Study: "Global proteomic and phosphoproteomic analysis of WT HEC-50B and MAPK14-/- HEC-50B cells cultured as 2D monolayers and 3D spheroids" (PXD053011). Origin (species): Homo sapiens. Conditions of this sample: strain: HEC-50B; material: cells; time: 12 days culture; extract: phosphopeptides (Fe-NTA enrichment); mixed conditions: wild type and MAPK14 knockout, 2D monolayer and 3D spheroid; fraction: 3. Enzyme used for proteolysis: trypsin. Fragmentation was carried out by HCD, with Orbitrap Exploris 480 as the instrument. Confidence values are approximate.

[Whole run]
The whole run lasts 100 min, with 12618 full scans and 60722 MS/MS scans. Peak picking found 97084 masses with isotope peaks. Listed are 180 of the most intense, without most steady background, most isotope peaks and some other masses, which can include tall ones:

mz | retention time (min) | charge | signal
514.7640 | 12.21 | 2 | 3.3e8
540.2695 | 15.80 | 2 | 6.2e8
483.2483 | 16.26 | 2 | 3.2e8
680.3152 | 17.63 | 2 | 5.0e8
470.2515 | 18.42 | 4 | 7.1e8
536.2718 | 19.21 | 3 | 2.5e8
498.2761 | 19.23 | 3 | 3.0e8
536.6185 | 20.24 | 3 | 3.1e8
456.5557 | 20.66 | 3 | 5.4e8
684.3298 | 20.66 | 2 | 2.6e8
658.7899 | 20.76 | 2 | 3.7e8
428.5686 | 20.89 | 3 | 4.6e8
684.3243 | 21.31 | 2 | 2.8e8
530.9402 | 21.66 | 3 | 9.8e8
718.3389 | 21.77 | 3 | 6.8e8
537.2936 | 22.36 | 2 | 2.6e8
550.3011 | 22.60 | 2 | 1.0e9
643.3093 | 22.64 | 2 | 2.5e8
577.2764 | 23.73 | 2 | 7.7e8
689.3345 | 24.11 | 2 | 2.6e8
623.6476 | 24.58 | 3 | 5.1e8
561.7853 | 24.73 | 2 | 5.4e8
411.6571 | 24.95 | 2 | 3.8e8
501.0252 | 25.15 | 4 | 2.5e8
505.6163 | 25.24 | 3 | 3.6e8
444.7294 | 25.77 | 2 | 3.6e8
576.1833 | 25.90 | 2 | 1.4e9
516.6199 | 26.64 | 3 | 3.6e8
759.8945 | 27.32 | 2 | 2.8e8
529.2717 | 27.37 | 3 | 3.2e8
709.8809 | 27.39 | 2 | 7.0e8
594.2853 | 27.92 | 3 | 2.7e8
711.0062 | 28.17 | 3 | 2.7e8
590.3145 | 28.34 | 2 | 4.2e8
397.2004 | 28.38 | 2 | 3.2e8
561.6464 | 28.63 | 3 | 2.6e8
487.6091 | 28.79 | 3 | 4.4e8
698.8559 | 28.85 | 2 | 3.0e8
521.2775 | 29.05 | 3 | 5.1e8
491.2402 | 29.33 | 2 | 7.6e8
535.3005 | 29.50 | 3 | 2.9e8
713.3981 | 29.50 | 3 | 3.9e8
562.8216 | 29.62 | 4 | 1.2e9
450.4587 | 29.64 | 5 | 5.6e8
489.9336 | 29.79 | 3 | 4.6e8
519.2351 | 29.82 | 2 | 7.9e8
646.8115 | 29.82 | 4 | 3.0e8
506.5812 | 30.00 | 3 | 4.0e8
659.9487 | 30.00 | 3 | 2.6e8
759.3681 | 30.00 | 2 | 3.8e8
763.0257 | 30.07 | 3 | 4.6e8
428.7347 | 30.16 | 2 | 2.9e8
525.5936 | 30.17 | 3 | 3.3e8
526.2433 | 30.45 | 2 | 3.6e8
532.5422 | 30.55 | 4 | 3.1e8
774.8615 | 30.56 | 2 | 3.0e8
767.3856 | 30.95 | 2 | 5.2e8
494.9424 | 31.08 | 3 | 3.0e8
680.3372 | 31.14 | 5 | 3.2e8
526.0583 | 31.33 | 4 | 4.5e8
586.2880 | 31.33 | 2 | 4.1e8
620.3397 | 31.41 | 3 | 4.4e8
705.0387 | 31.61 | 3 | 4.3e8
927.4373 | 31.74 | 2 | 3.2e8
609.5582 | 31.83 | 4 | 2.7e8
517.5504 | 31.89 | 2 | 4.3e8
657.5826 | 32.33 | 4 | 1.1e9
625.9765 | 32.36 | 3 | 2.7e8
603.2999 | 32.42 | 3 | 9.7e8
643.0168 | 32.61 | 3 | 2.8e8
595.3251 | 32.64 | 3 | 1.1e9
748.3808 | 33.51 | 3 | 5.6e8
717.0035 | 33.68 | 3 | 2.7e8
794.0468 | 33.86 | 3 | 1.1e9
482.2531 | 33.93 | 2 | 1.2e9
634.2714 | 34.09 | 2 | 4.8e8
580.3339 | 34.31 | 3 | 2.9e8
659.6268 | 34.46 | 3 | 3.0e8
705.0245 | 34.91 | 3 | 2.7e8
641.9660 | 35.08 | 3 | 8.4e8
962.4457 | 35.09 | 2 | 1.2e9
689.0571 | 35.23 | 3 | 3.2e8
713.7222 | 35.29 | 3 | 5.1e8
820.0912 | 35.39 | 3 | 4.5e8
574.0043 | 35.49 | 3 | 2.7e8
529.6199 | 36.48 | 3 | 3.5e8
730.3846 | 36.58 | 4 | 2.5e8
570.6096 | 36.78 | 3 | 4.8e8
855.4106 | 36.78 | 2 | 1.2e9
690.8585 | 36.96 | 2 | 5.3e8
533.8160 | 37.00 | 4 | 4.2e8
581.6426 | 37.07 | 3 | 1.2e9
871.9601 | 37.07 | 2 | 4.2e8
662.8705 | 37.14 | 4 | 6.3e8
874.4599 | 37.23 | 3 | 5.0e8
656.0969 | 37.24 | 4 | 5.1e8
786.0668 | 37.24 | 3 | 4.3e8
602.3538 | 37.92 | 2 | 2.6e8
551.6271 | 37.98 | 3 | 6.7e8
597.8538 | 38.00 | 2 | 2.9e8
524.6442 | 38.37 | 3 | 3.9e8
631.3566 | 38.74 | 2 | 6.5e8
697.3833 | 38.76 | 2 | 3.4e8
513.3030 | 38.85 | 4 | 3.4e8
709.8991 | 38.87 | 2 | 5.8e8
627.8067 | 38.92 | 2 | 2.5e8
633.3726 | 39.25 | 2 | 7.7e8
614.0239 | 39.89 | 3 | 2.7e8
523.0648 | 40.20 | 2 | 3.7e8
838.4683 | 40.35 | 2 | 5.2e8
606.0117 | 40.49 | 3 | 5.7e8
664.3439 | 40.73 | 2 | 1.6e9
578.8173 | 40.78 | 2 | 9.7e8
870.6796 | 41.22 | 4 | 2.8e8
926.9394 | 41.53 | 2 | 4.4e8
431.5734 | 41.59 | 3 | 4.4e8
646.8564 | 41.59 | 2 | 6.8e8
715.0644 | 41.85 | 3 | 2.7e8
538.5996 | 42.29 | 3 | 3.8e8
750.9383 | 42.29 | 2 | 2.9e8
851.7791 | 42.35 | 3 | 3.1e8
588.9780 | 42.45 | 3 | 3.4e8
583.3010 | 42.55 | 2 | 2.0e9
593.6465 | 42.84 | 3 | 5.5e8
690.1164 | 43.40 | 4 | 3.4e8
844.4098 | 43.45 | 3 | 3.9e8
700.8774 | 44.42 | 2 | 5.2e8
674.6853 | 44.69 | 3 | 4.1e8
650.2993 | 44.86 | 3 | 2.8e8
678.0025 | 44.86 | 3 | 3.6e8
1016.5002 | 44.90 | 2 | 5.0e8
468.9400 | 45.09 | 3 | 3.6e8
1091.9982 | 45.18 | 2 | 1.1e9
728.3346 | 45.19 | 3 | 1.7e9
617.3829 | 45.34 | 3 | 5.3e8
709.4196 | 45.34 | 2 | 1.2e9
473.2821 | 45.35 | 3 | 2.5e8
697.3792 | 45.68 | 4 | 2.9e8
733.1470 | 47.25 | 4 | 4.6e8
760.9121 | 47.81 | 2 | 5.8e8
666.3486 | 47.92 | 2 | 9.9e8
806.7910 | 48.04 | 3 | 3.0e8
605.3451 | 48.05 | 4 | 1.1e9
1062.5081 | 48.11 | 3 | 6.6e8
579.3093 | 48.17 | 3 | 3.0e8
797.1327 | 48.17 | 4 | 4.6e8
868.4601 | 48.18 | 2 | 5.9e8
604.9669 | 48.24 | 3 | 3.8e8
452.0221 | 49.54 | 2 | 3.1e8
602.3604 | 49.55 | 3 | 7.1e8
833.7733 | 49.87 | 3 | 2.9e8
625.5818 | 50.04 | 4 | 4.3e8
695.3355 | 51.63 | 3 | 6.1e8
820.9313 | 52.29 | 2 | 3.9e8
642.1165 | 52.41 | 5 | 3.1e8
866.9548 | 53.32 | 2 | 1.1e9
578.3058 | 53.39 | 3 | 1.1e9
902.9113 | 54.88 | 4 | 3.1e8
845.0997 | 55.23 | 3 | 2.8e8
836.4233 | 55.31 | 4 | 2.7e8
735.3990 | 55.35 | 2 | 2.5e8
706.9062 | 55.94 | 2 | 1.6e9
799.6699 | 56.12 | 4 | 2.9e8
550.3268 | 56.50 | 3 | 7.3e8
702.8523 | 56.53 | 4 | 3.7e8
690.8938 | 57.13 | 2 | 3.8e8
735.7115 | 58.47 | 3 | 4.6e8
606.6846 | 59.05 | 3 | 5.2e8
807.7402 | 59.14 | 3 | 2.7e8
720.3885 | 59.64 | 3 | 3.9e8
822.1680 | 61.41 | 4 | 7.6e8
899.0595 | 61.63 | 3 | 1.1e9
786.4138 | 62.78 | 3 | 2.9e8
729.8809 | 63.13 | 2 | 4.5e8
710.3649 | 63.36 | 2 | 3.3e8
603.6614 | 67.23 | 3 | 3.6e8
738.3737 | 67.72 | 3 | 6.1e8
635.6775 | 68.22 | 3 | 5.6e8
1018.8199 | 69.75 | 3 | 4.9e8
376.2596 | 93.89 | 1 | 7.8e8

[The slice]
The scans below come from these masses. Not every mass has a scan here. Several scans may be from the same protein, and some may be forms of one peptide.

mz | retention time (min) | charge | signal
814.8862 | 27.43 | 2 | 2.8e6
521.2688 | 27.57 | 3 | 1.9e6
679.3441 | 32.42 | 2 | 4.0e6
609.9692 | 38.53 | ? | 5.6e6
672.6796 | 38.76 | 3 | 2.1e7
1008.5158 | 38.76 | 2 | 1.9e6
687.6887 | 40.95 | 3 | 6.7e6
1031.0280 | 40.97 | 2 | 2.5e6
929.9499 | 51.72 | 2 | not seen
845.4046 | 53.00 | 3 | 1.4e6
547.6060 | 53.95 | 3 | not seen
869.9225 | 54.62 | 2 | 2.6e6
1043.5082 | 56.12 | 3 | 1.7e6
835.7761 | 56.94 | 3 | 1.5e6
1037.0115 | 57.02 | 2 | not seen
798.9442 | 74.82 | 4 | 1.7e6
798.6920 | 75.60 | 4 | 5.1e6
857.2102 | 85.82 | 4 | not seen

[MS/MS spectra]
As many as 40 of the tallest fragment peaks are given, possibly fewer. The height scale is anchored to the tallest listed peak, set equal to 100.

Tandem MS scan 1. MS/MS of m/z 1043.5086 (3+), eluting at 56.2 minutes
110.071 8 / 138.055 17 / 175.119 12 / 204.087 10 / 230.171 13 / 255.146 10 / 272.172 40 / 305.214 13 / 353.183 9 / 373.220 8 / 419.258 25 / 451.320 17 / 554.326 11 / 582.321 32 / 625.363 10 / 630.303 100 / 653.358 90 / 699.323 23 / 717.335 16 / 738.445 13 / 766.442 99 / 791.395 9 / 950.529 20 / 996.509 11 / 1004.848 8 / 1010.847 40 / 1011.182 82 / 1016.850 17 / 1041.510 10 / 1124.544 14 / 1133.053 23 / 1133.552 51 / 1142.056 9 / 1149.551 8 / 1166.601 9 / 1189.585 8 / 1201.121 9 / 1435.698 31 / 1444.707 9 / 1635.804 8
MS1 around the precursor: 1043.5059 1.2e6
Interpreted peaks: 175.12: y1+, 272.17: y2+, 373.22: y3+, 630.30: y5+, 419.26: b1+, 582.32: b2+, 653.36: b3+, 766.44: b4+, 950.53: b6+, 1166.60: b20++, 255.15: y2-NH3+, 699.32: y6-H3PO4+, 791.40: y15-H3PO4++, 1133.05: y22-H3PO4++, 1189.59: y23-H3PO4++, 1201.12: b21-H3PO4++, 554.33: a2+, 625.36: a3+, 738.45: a4+, 1010.85: parent-H3PO4+++, 353.18: PSPA internal, 305.21: tag ion, 1011.18: parent-H3PO4+++ M+1, 1133.55: y22-H3PO4++ M+1
Peptide: (+304.21)-NYALPSPATTEGGSLTPVRDS(+79.97)PC(+57.02)TPR
Conf.: 0.40
Alternative assignments: (+304.21)-NYALPSPATTEGGSLT(+79.97)PVRDSPC(+57.02)TPR, probability 0.30; (+304.21)-NYALPSPATTEGGS(+79.97)LTPVRDSPC(+57.02)TPR, probability 0.15
Protein: Regulatory-associated protein of mTOR (RPTOR, Q8N122)

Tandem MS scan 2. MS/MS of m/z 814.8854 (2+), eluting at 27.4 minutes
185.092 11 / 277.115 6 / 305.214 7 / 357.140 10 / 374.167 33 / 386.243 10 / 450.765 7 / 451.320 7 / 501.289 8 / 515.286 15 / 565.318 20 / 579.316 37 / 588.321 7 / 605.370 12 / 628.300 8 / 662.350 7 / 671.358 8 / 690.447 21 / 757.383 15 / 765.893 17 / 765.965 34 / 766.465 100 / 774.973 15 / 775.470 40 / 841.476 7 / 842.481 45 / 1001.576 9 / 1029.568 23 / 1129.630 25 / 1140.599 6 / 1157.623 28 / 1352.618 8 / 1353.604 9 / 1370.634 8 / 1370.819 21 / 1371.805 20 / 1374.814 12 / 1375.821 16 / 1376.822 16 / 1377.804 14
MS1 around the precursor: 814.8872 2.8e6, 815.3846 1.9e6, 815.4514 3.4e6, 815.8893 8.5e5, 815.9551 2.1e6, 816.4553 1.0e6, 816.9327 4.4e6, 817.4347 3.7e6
Interpreted peaks: 277.12: y3+, 374.17: y4+, 628.30: b7++, 357.14: y4-NH3+, 450.77: b5-H3PO4++, 1029.57: b6-H3PO4+, 515.29: b6-H3PO4++, 1157.62: b7-H3PO4+, 579.32: b7-H3PO4++, 671.36: b9-H3PO4++, 765.89: parent-H3PO4++, 305.21: tag ion
Peptide: (+304.21)-RQLS(+79.97)EEQPSGN
Conf.: 0.99
Protein: mRNA (2'-O-methyladenosine-N(6)-)-methyltransferase (PCIF1, Q9H4Z3)

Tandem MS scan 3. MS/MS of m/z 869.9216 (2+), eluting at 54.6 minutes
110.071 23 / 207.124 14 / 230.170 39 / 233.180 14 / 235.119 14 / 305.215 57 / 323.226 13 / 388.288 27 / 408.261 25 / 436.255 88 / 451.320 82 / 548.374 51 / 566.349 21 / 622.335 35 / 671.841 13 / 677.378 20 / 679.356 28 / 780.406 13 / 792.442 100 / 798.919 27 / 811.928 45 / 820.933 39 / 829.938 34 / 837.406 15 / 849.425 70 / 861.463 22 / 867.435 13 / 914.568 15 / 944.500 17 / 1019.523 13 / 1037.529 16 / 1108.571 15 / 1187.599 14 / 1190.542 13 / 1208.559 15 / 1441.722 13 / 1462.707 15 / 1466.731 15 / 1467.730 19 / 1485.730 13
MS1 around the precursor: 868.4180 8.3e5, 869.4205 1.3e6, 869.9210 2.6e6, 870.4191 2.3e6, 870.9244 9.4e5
Interpreted peaks: 451.32: y1+, 566.35: y2+, 792.44: y4+, 436.26: b1+, 622.34: b2+, 679.36: b3+, 780.41: b4+, 677.38: y3-H2O+, 861.46: y5-H3PO4+, 849.43: b5-H3PO4+, 1190.54: b8-H3PO4+, 408.26: a1+, 820.93: parent-H3PO4++, 305.22: tag ion
Peptide: (+304.21)-MWGTS(+79.97)PEDK(+304.21)
Conf.: 0.99
Protein: mRNA (2'-O-methyladenosine-N(6)-)-methyltransferase (PCIF1, Q9H4Z3)

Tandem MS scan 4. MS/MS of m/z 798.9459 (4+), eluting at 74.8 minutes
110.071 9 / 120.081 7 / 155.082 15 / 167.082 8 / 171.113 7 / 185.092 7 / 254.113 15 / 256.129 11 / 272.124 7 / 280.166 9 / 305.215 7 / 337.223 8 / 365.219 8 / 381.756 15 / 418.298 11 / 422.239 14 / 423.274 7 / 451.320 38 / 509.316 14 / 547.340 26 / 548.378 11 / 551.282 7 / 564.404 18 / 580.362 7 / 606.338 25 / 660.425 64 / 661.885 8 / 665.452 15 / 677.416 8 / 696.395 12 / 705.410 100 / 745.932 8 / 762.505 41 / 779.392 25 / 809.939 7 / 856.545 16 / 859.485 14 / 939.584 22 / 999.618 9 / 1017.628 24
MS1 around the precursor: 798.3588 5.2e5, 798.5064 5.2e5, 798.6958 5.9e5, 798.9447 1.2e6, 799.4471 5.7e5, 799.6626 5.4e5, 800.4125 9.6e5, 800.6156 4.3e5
Interpreted peaks: 451.32: y1+, 564.40: y2+, 665.45: y3+, 762.51: y4+, 381.76: y4++, 1017.63: y7+, 509.32: y7++, 418.30: b1+, 547.34: b2+, 660.43: b3+, 856.55: b5+, 423.27: y5-H2O++, 999.62: y7-H2O+, 939.58: b6-H3PO4+, 155.08: PG internal, 167.08: PS-H2O internal, 185.09: PS internal, 254.11: PSS-H2O internal, 256.13: PTG internal, 272.12: PSS internal, 305.22: tag ion
Peptide: (+304.21)-IEIPVT(+79.97)PTGQSVPSSPSIPGTPTLK(+304.21) at M+1
Conf.: 0.80
Protein: mRNA (2'-O-methyladenosine-N(6)-)-methyltransferase (PCIF1, Q9H4Z3), if the peptide is right

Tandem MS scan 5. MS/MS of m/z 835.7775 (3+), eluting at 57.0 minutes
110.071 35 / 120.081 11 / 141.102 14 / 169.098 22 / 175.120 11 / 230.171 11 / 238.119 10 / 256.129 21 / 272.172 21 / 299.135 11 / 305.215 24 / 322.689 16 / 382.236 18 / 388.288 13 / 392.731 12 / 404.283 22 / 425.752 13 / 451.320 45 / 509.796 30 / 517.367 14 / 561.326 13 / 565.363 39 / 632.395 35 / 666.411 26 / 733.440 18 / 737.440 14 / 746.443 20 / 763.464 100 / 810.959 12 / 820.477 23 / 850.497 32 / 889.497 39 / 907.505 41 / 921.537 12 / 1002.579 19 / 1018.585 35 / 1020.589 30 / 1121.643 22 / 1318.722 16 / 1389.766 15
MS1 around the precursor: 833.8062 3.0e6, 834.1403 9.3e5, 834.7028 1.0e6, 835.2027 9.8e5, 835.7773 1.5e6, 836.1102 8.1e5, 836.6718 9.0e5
Interpreted peaks: 451.32: y1+, 565.36: y2+, 666.41: y3+, 763.46: y4+, 382.24: y4++, 850.50: y5+, 425.75: y5++, 921.54: y6+, 1018.59: y7+, 509.80: y7++, 404.28: b1+, 517.37: b2+, 632.40: b3+, 733.44: b4+, 820.48: b5+, 907.51: b6+, 1020.59: b7+, 1121.64: b8+, 746.44: y4-NH3+, 889.50: b6-H2O+, 1002.58: b7-H2O+, 1318.72: b10-H3PO4+, 1389.77: b11-H3PO4+, 141.10: AP-CO internal, 169.10: AP internal, 238.12: PAS-H2O internal, 256.13: PAS internal, 305.22: tag ion
Peptide: (+304.21)-VLDTSSLTQS(+79.97)APASPTNK(+304.21)
Conf.: 0.98
Protein: Regulatory-associated protein of mTOR (RPTOR, Q8N122)

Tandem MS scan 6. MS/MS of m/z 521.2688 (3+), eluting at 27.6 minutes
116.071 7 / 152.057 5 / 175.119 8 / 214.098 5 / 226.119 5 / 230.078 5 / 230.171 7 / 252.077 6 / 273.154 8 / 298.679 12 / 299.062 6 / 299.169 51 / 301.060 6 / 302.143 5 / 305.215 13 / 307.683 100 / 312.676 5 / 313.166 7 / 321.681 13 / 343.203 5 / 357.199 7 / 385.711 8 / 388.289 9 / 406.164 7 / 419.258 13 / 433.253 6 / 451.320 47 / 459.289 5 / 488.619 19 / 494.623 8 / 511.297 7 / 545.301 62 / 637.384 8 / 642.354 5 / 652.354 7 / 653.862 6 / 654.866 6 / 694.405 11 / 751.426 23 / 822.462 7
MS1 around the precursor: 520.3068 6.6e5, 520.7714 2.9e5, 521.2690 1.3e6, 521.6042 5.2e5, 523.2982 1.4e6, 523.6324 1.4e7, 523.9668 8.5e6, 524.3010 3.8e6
Interpreted peaks: 451.32: y1+, 637.38: y3+, 694.41: y4+, 751.43: y5+, 822.46: y6+, 419.26: b1+, 545.30: b3-H3PO4+, 642.35: b4-H3PO4+, 226.12: PAG internal, 230.08: GGD internal, 305.22: tag ion
Peptide: (+304.21)-NGS(+79.97)PAGGDAK(+304.21)
Conf.: 0.99
Protein: Acyl-CoA:lysophosphatidylglycerol acyltransferase 1 (LPGAT1, Q92604)

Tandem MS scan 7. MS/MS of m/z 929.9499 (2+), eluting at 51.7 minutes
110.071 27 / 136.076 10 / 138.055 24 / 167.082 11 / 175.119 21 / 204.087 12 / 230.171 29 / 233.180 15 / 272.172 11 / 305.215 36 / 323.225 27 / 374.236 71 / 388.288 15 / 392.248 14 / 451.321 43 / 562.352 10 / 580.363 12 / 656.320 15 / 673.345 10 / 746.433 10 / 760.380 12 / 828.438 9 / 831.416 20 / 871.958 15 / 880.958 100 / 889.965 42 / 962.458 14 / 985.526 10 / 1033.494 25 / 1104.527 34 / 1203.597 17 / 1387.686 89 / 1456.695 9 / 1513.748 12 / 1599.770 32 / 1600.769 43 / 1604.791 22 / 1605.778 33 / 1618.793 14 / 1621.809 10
Interpreted peaks: 175.12: y1+, 673.35: y5+, 760.38: y6+, 831.42: y7+, 962.46: y8+, 1033.49: y9+, 1104.53: y10+, 1203.60: y11+, 1387.69: y13+, 656.32: y5-NH3+, 880.96: parent-H3PO4++, 305.22: tag ion
Peptide: (+304.21)-S(+79.97)PSVAAMASPQLC(+57.02)R
Conf.: 0.98
Protein: Isoform 2 of 3-mercaptopyruvate sulfurtransferase (MPST, P25325-2)

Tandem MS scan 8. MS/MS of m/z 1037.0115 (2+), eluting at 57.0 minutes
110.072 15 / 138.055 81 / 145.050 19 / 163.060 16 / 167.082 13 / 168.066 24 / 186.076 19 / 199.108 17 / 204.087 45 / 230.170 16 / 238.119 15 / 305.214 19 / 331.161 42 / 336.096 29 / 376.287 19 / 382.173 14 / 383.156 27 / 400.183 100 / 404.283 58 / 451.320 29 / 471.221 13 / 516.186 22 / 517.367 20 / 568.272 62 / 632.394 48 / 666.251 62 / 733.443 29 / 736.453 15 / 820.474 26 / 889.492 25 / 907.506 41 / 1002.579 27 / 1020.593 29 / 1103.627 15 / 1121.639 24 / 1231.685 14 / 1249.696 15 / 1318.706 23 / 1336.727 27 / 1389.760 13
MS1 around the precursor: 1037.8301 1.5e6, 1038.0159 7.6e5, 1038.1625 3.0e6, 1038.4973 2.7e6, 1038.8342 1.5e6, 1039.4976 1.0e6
Compared with scan 5, this peptide measures about 432.30 Da lighter. The peaks in common include that scan's b1+, b2+, b3+, b4+, b5+, b6+, b7+ and b8+. Shifted by that mass: that scan's y4+ to 331.16 (y3+ here).
Interpreted peaks: 331.16: y3+, 666.25: y6+, 404.28: b1+, 517.37: b2+, 632.39: b3+, 733.44: b4+, 820.47: b5+, 907.51: b6+, 1020.59: b7+, 1121.64: b8+, 1249.70: b9+, 1336.73: b10+, 400.18: y4-H3PO4+, 471.22: y5-H3PO4+, 568.27: y6-H3PO4+, 889.49: b6-H2O+, 1002.58: b7-H2O+, 1103.63: b8-H2O+, 1231.69: b9-H2O+, 1389.76: b11-H2O+, 376.29: a1+, 199.11: PT internal, 336.10: PAS(+79.97) internal, 305.21: tag ion
Peptide: (+304.21)-VLDTSSLTQSAPAS(+79.97)PTN
Conf.: 0.99
Protein: Regulatory-associated protein of mTOR (RPTOR, Q8N122)

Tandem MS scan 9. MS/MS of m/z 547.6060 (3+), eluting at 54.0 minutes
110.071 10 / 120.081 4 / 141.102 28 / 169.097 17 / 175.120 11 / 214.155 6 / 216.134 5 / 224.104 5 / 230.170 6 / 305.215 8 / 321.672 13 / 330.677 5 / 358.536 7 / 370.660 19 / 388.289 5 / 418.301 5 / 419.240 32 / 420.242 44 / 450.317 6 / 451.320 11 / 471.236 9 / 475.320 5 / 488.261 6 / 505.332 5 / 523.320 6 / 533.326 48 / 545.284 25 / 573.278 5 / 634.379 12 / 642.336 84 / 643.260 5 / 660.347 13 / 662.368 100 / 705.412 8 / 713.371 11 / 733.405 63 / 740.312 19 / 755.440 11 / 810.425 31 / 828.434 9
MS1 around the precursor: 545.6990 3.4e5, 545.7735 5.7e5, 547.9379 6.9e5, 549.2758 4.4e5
Interpreted peaks: 175.12: y1+, 419.24: y3+, 643.26: y5+, 740.31: y6+, 370.66: y6++, 420.24: b1+, 533.33: b2+, 662.37: b3+, 733.41: b4+, 488.26: y4-H3PO4+, 545.28: y5-H3PO4+, 642.34: y6-H3PO4+, 321.67: y6-H3PO4++, 713.37: y7-H3PO4+, 810.43: y8-H3PO4+, 505.33: a2+, 634.38: a3+, 705.41: a4+, 141.10: AP-CO internal, 169.10: AP internal, 120.08: imm F, 305.22: tag ion
Peptide: (+304.21)-DLEAPAPGS(+79.97)PFR
Conf.: 0.99
Protein: Kinesin-like protein KIF13B (KIF13B, Q9NQT8)

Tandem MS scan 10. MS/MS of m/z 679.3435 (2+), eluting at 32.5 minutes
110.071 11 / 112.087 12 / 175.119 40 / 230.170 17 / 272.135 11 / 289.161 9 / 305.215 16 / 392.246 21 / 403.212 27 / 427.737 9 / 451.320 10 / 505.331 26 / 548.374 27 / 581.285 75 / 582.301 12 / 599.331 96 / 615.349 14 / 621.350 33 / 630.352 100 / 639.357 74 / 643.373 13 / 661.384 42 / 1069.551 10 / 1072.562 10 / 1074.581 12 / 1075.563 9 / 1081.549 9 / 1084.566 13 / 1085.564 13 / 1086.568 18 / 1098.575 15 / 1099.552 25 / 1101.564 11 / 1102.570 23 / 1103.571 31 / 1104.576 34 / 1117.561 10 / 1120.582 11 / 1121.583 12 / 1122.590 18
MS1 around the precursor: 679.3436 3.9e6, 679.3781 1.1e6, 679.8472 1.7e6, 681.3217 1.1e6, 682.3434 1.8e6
Interpreted peaks: 175.12: y1+, 289.16: y2+, 599.33: y5+, 392.25: b1+, 505.33: b2+, 272.14: y2-NH3+, 582.30: y5-NH3+, 661.38: b4-H3PO4+, 630.35: parent-H3PO4++, 112.09: imm R-NH3, 305.22: tag ion
Peptide: (+304.21)-SISS(+79.97)PNVNR
Conf.: 0.90
Alternative assignments: (+304.21)-SIS(+79.97)SPNVNR, probability 0.10
Protein: Kinesin-like protein KIF13B (KIF13B, Q9NQT8)

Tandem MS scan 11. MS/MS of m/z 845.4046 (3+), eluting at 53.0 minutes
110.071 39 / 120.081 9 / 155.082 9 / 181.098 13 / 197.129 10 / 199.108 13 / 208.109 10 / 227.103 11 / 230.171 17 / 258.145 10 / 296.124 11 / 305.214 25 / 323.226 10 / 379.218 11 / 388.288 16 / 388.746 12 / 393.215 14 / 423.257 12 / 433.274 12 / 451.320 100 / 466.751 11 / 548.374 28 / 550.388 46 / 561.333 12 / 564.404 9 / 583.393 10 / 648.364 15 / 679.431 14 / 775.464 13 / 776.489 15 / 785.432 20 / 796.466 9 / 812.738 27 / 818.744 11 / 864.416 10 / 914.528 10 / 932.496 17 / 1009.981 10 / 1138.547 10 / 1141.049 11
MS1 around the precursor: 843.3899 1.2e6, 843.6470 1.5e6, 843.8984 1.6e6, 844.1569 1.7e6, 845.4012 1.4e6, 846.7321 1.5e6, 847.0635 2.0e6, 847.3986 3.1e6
Interpreted peaks: 451.32: y1+, 564.40: y2+, 679.43: y3+, 776.49: y4+, 388.75: y4++, 305.21: tag ion
Peptide: (+304.21)-STAAPLT(+79.97)M(+15.99)T(+79.97)MC(+57.02)LPDLK(+304.21)
Conf.: 0.30
Alternative assignments: (+304.21)-STAAPLT(+79.97)MT(+79.97)M(+15.99)C(+57.02)LPDLK(+304.21), probability 0.25
Protein: GDP-fucose protein O-fucosyltransferase 1 (POFUT1, Q9H488), if the peptide is right

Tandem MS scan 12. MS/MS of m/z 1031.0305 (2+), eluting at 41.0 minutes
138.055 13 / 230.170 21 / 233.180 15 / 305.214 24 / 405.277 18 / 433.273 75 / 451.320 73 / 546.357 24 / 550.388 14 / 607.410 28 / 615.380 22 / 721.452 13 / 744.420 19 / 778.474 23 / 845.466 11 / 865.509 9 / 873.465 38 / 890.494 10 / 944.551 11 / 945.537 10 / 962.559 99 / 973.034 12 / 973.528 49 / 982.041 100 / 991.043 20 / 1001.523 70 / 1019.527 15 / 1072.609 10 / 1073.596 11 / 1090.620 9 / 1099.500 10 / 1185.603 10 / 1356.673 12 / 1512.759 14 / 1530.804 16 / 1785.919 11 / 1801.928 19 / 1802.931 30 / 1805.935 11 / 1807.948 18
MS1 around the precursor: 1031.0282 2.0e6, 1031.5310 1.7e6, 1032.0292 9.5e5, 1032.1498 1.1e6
Interpreted peaks: 451.32: y1+, 550.39: y2+, 607.41: y3+, 721.45: y4+, 778.47: y5+, 865.51: y6+, 962.56: y7+, 1090.62: y8+, 433.27: b1+, 546.36: b2+, 1099.50: b6+, 944.55: y7-H2O+, 945.54: y7-NH3+, 1072.61: y8-H2O+, 1073.60: y8-NH3+, 1530.80: y12-H3PO4+, 615.38: b3-H3PO4+, 744.42: b4-H3PO4+, 873.47: b5-H3PO4+, 1001.52: b6-H3PO4+, 1185.60: b8-H3PO4+, 1356.67: b10-H3PO4+, 1512.76: b12-H3PO4+, 405.28: a1+, 982.04: parent-H3PO4++, 305.21: tag ion
Peptide: (+304.21)-QLS(+79.97)EEQPSGNGVK(+304.21)
Conf.: 0.99
Protein: mRNA (2'-O-methyladenosine-N(6)-)-methyltransferase (PCIF1, Q9H4Z3)

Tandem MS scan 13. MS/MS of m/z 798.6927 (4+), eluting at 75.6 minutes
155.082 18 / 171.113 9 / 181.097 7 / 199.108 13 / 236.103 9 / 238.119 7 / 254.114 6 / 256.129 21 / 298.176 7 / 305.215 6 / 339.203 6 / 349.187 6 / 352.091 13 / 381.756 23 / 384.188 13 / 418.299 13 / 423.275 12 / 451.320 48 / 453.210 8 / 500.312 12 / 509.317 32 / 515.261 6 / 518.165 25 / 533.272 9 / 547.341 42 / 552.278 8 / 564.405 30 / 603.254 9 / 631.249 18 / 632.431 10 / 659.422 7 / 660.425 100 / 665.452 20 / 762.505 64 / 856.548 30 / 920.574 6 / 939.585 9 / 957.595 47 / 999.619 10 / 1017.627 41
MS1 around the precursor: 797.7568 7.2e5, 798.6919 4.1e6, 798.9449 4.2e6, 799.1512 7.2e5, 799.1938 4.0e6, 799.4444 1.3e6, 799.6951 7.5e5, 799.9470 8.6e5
Interpreted peaks: 451.32: y1+, 564.41: y2+, 665.45: y3+, 762.51: y4+, 381.76: y4++, 920.57: y6+, 1017.63: y7+, 509.32: y7++, 418.30: b1+, 547.34: b2+, 660.43: b3+, 856.55: b5+, 957.60: b6+, 423.28: y5-H2O++, 999.62: y7-H2O+, 500.31: y7-H2O++, 939.59: b6-H2O+, 632.43: a3+, 155.08: PG internal, 171.11: TP-CO internal, 181.10: TP-H2O internal, 199.11: TP internal, 238.12: PTG-H2O internal, 256.13: PTG internal, 298.18: PVT internal, 352.09: PSS(+79.97) internal, 384.19: PTGQ internal, 305.22: tag ion
Peptide: (+304.21)-IEIPVTPTGQSVPSS(+79.97)PSIPGTPTLK(+304.21)
Conf.: 0.45
Alternative assignments: (+304.21)-IEIPVTPTGQS(+79.97)VPSSPSIPGTPTLK(+304.21), probability 0.15; (+304.21)-IEIPVTPTGQSVPSSPS(+79.97)IPGTPTLK(+304.21), probability 0.10; (+304.21)-IEIPVTPTGQSVPS(+79.97)SPSIPGTPTLK(+304.21), probability 0.10
Protein: mRNA (2'-O-methyladenosine-N(6)-)-methyltransferase (PCIF1, Q9H4Z3), if the peptide is right

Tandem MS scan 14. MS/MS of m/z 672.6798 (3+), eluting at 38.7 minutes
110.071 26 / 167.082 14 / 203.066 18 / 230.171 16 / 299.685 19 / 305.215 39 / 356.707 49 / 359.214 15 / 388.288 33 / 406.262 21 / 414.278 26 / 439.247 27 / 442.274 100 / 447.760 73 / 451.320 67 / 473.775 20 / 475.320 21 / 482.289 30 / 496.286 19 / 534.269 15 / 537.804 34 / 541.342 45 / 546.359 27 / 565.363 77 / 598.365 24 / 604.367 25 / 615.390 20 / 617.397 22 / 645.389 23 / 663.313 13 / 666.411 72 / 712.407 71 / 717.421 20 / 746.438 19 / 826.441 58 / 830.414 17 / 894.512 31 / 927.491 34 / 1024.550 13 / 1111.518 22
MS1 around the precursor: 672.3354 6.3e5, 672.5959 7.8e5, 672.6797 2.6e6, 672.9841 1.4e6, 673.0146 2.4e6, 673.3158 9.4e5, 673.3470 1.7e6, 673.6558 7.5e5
Interpreted peaks: 451.32: y1+, 565.36: y2+, 666.41: y3+, 826.44: y4+, 927.49: y5+, 1024.55: y6+, 442.27: b1+, 541.34: b2+, 598.37: b3+, 299.69: b3++, 712.41: b4+, 356.71: b4++, 894.51: b6-H3PO4+, 447.76: b6-H3PO4++, 496.29: b7-H3PO4++, 414.28: a1+, 110.07: imm H, 305.22: tag ion
Peptide: (+304.21)-HVGNIS(+79.97)PTC(+57.02)TNK(+304.21)
Conf.: 0.99
Protein: RNA-binding protein 4 (RBM4, Q9BWF3)

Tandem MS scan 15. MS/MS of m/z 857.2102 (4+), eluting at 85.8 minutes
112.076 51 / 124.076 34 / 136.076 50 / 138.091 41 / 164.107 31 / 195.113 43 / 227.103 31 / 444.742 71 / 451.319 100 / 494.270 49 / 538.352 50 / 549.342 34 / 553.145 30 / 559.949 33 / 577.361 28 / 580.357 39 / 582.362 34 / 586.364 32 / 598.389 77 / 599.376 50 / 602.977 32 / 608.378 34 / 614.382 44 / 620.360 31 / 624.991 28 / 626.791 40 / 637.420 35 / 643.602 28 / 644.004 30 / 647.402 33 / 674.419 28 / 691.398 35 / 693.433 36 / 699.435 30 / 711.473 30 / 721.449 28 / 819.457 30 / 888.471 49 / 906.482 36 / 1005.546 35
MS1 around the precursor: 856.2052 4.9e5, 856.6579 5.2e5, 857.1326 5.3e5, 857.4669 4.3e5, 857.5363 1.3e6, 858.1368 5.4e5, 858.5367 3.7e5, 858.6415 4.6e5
Interpreted peaks: 451.32: y1+, 598.39: y2+, 711.47: y3+, 620.36: b3+, 691.40: b4+, 819.46: b5+, 906.48: b6+, 1005.55: b7+, 888.47: b6-H2O+, 136.08: imm Y
Peptide: (+304.21)-SLDAQSVYVATDSESYVPELQQLFK(+304.21)
Conf.: 0.90
Protein: GDP-fucose protein O-fucosyltransferase 1 (POFUT1, Q9H488)

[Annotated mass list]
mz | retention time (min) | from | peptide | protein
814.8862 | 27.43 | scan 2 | (+304.21)-RQLS(+79.97)EEQPSGN | PCIF1
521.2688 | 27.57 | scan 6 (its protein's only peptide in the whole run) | (+304.21)-NGS(+79.97)PAGGDAK(+304.21) | LPGAT1 (rests on one peptide)
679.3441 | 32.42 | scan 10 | (+304.21)-SISS(+79.97)PNVNR (site uncertain) | KIF13B
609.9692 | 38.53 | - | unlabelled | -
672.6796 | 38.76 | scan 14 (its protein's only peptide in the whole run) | (+304.21)-HVGNIS(+79.97)PTC(+57.02)TNK(+304.21) | RBM4 (rests on one peptide)
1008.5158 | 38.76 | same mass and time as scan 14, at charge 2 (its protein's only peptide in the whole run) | (+304.21)-HVGNIS(+79.97)PTC(+57.02)TNK(+304.21) | RBM4 (rests on one peptide)
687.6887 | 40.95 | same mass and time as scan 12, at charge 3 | (+304.21)-QLS(+79.97)EEQPSGNGVK(+304.21) | PCIF1
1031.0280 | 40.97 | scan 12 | (+304.21)-QLS(+79.97)EEQPSGNGVK(+304.21) | PCIF1
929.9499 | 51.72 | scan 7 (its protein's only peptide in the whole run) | (+304.21)-S(+79.97)PSVAAMASPQLC(+57.02)R | MPST (rests on one peptide)
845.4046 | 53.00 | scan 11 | (+304.21)-STAAPLT(+79.97)M(+15.99)T(+79.97)MC(+57.02)LPDLK(+304.21) (only a guess) | POFUT1, if the peptide is right
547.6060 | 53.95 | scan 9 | (+304.21)-DLEAPAPGS(+79.97)PFR | KIF13B
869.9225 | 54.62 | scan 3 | (+304.21)-MWGTS(+79.97)PEDK(+304.21) | PCIF1
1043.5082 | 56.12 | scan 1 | (+304.21)-NYALPSPATTEGGSLTPVRDS(+79.97)PC(+57.02)TPR (site uncertain) | RPTOR
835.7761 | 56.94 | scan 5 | (+304.21)-VLDTSSLTQS(+79.97)APASPTNK(+304.21) | RPTOR
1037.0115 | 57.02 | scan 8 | (+304.21)-VLDTSSLTQSAPAS(+79.97)PTN | RPTOR
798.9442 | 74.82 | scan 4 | (+304.21)-IEIPVT(+79.97)PTGQSVPSSPSIPGTPTLK(+304.21) at M+1 (uncertain) | PCIF1, if the peptide is right
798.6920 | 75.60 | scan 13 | (+304.21)-IEIPVTPTGQSVPSS(+79.97)PSIPGTPTLK(+304.21) (only a guess) | PCIF1, if the peptide is right
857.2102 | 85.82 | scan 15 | (+304.21)-SLDAQSVYVATDSESYVPELQQLFK(+304.21) | POFUT1

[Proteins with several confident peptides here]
- Scans 1, 5 and 8: 3 peptides of Regulatory-associated protein of mTOR (RPTOR, Q8N122). These scans cover residues 691-716 and 850-867 of its 1335 residues.
- Scans 2, 3 and 12: 3 peptides of mRNA (2'-O-methyladenosine-N(6)-)-methyltransferase (PCIF1, Q9H4Z3). These scans cover residues 113-126 and 155-163 of its 704 residues. Scans 4 and 13 may belong here too.
- Scans 9 and 10: 2 peptides of Kinesin-like protein KIF13B (KIF13B, Q9NQT8). These scans cover residues 1379-1387 and 1636-1647 of its 1826 residues.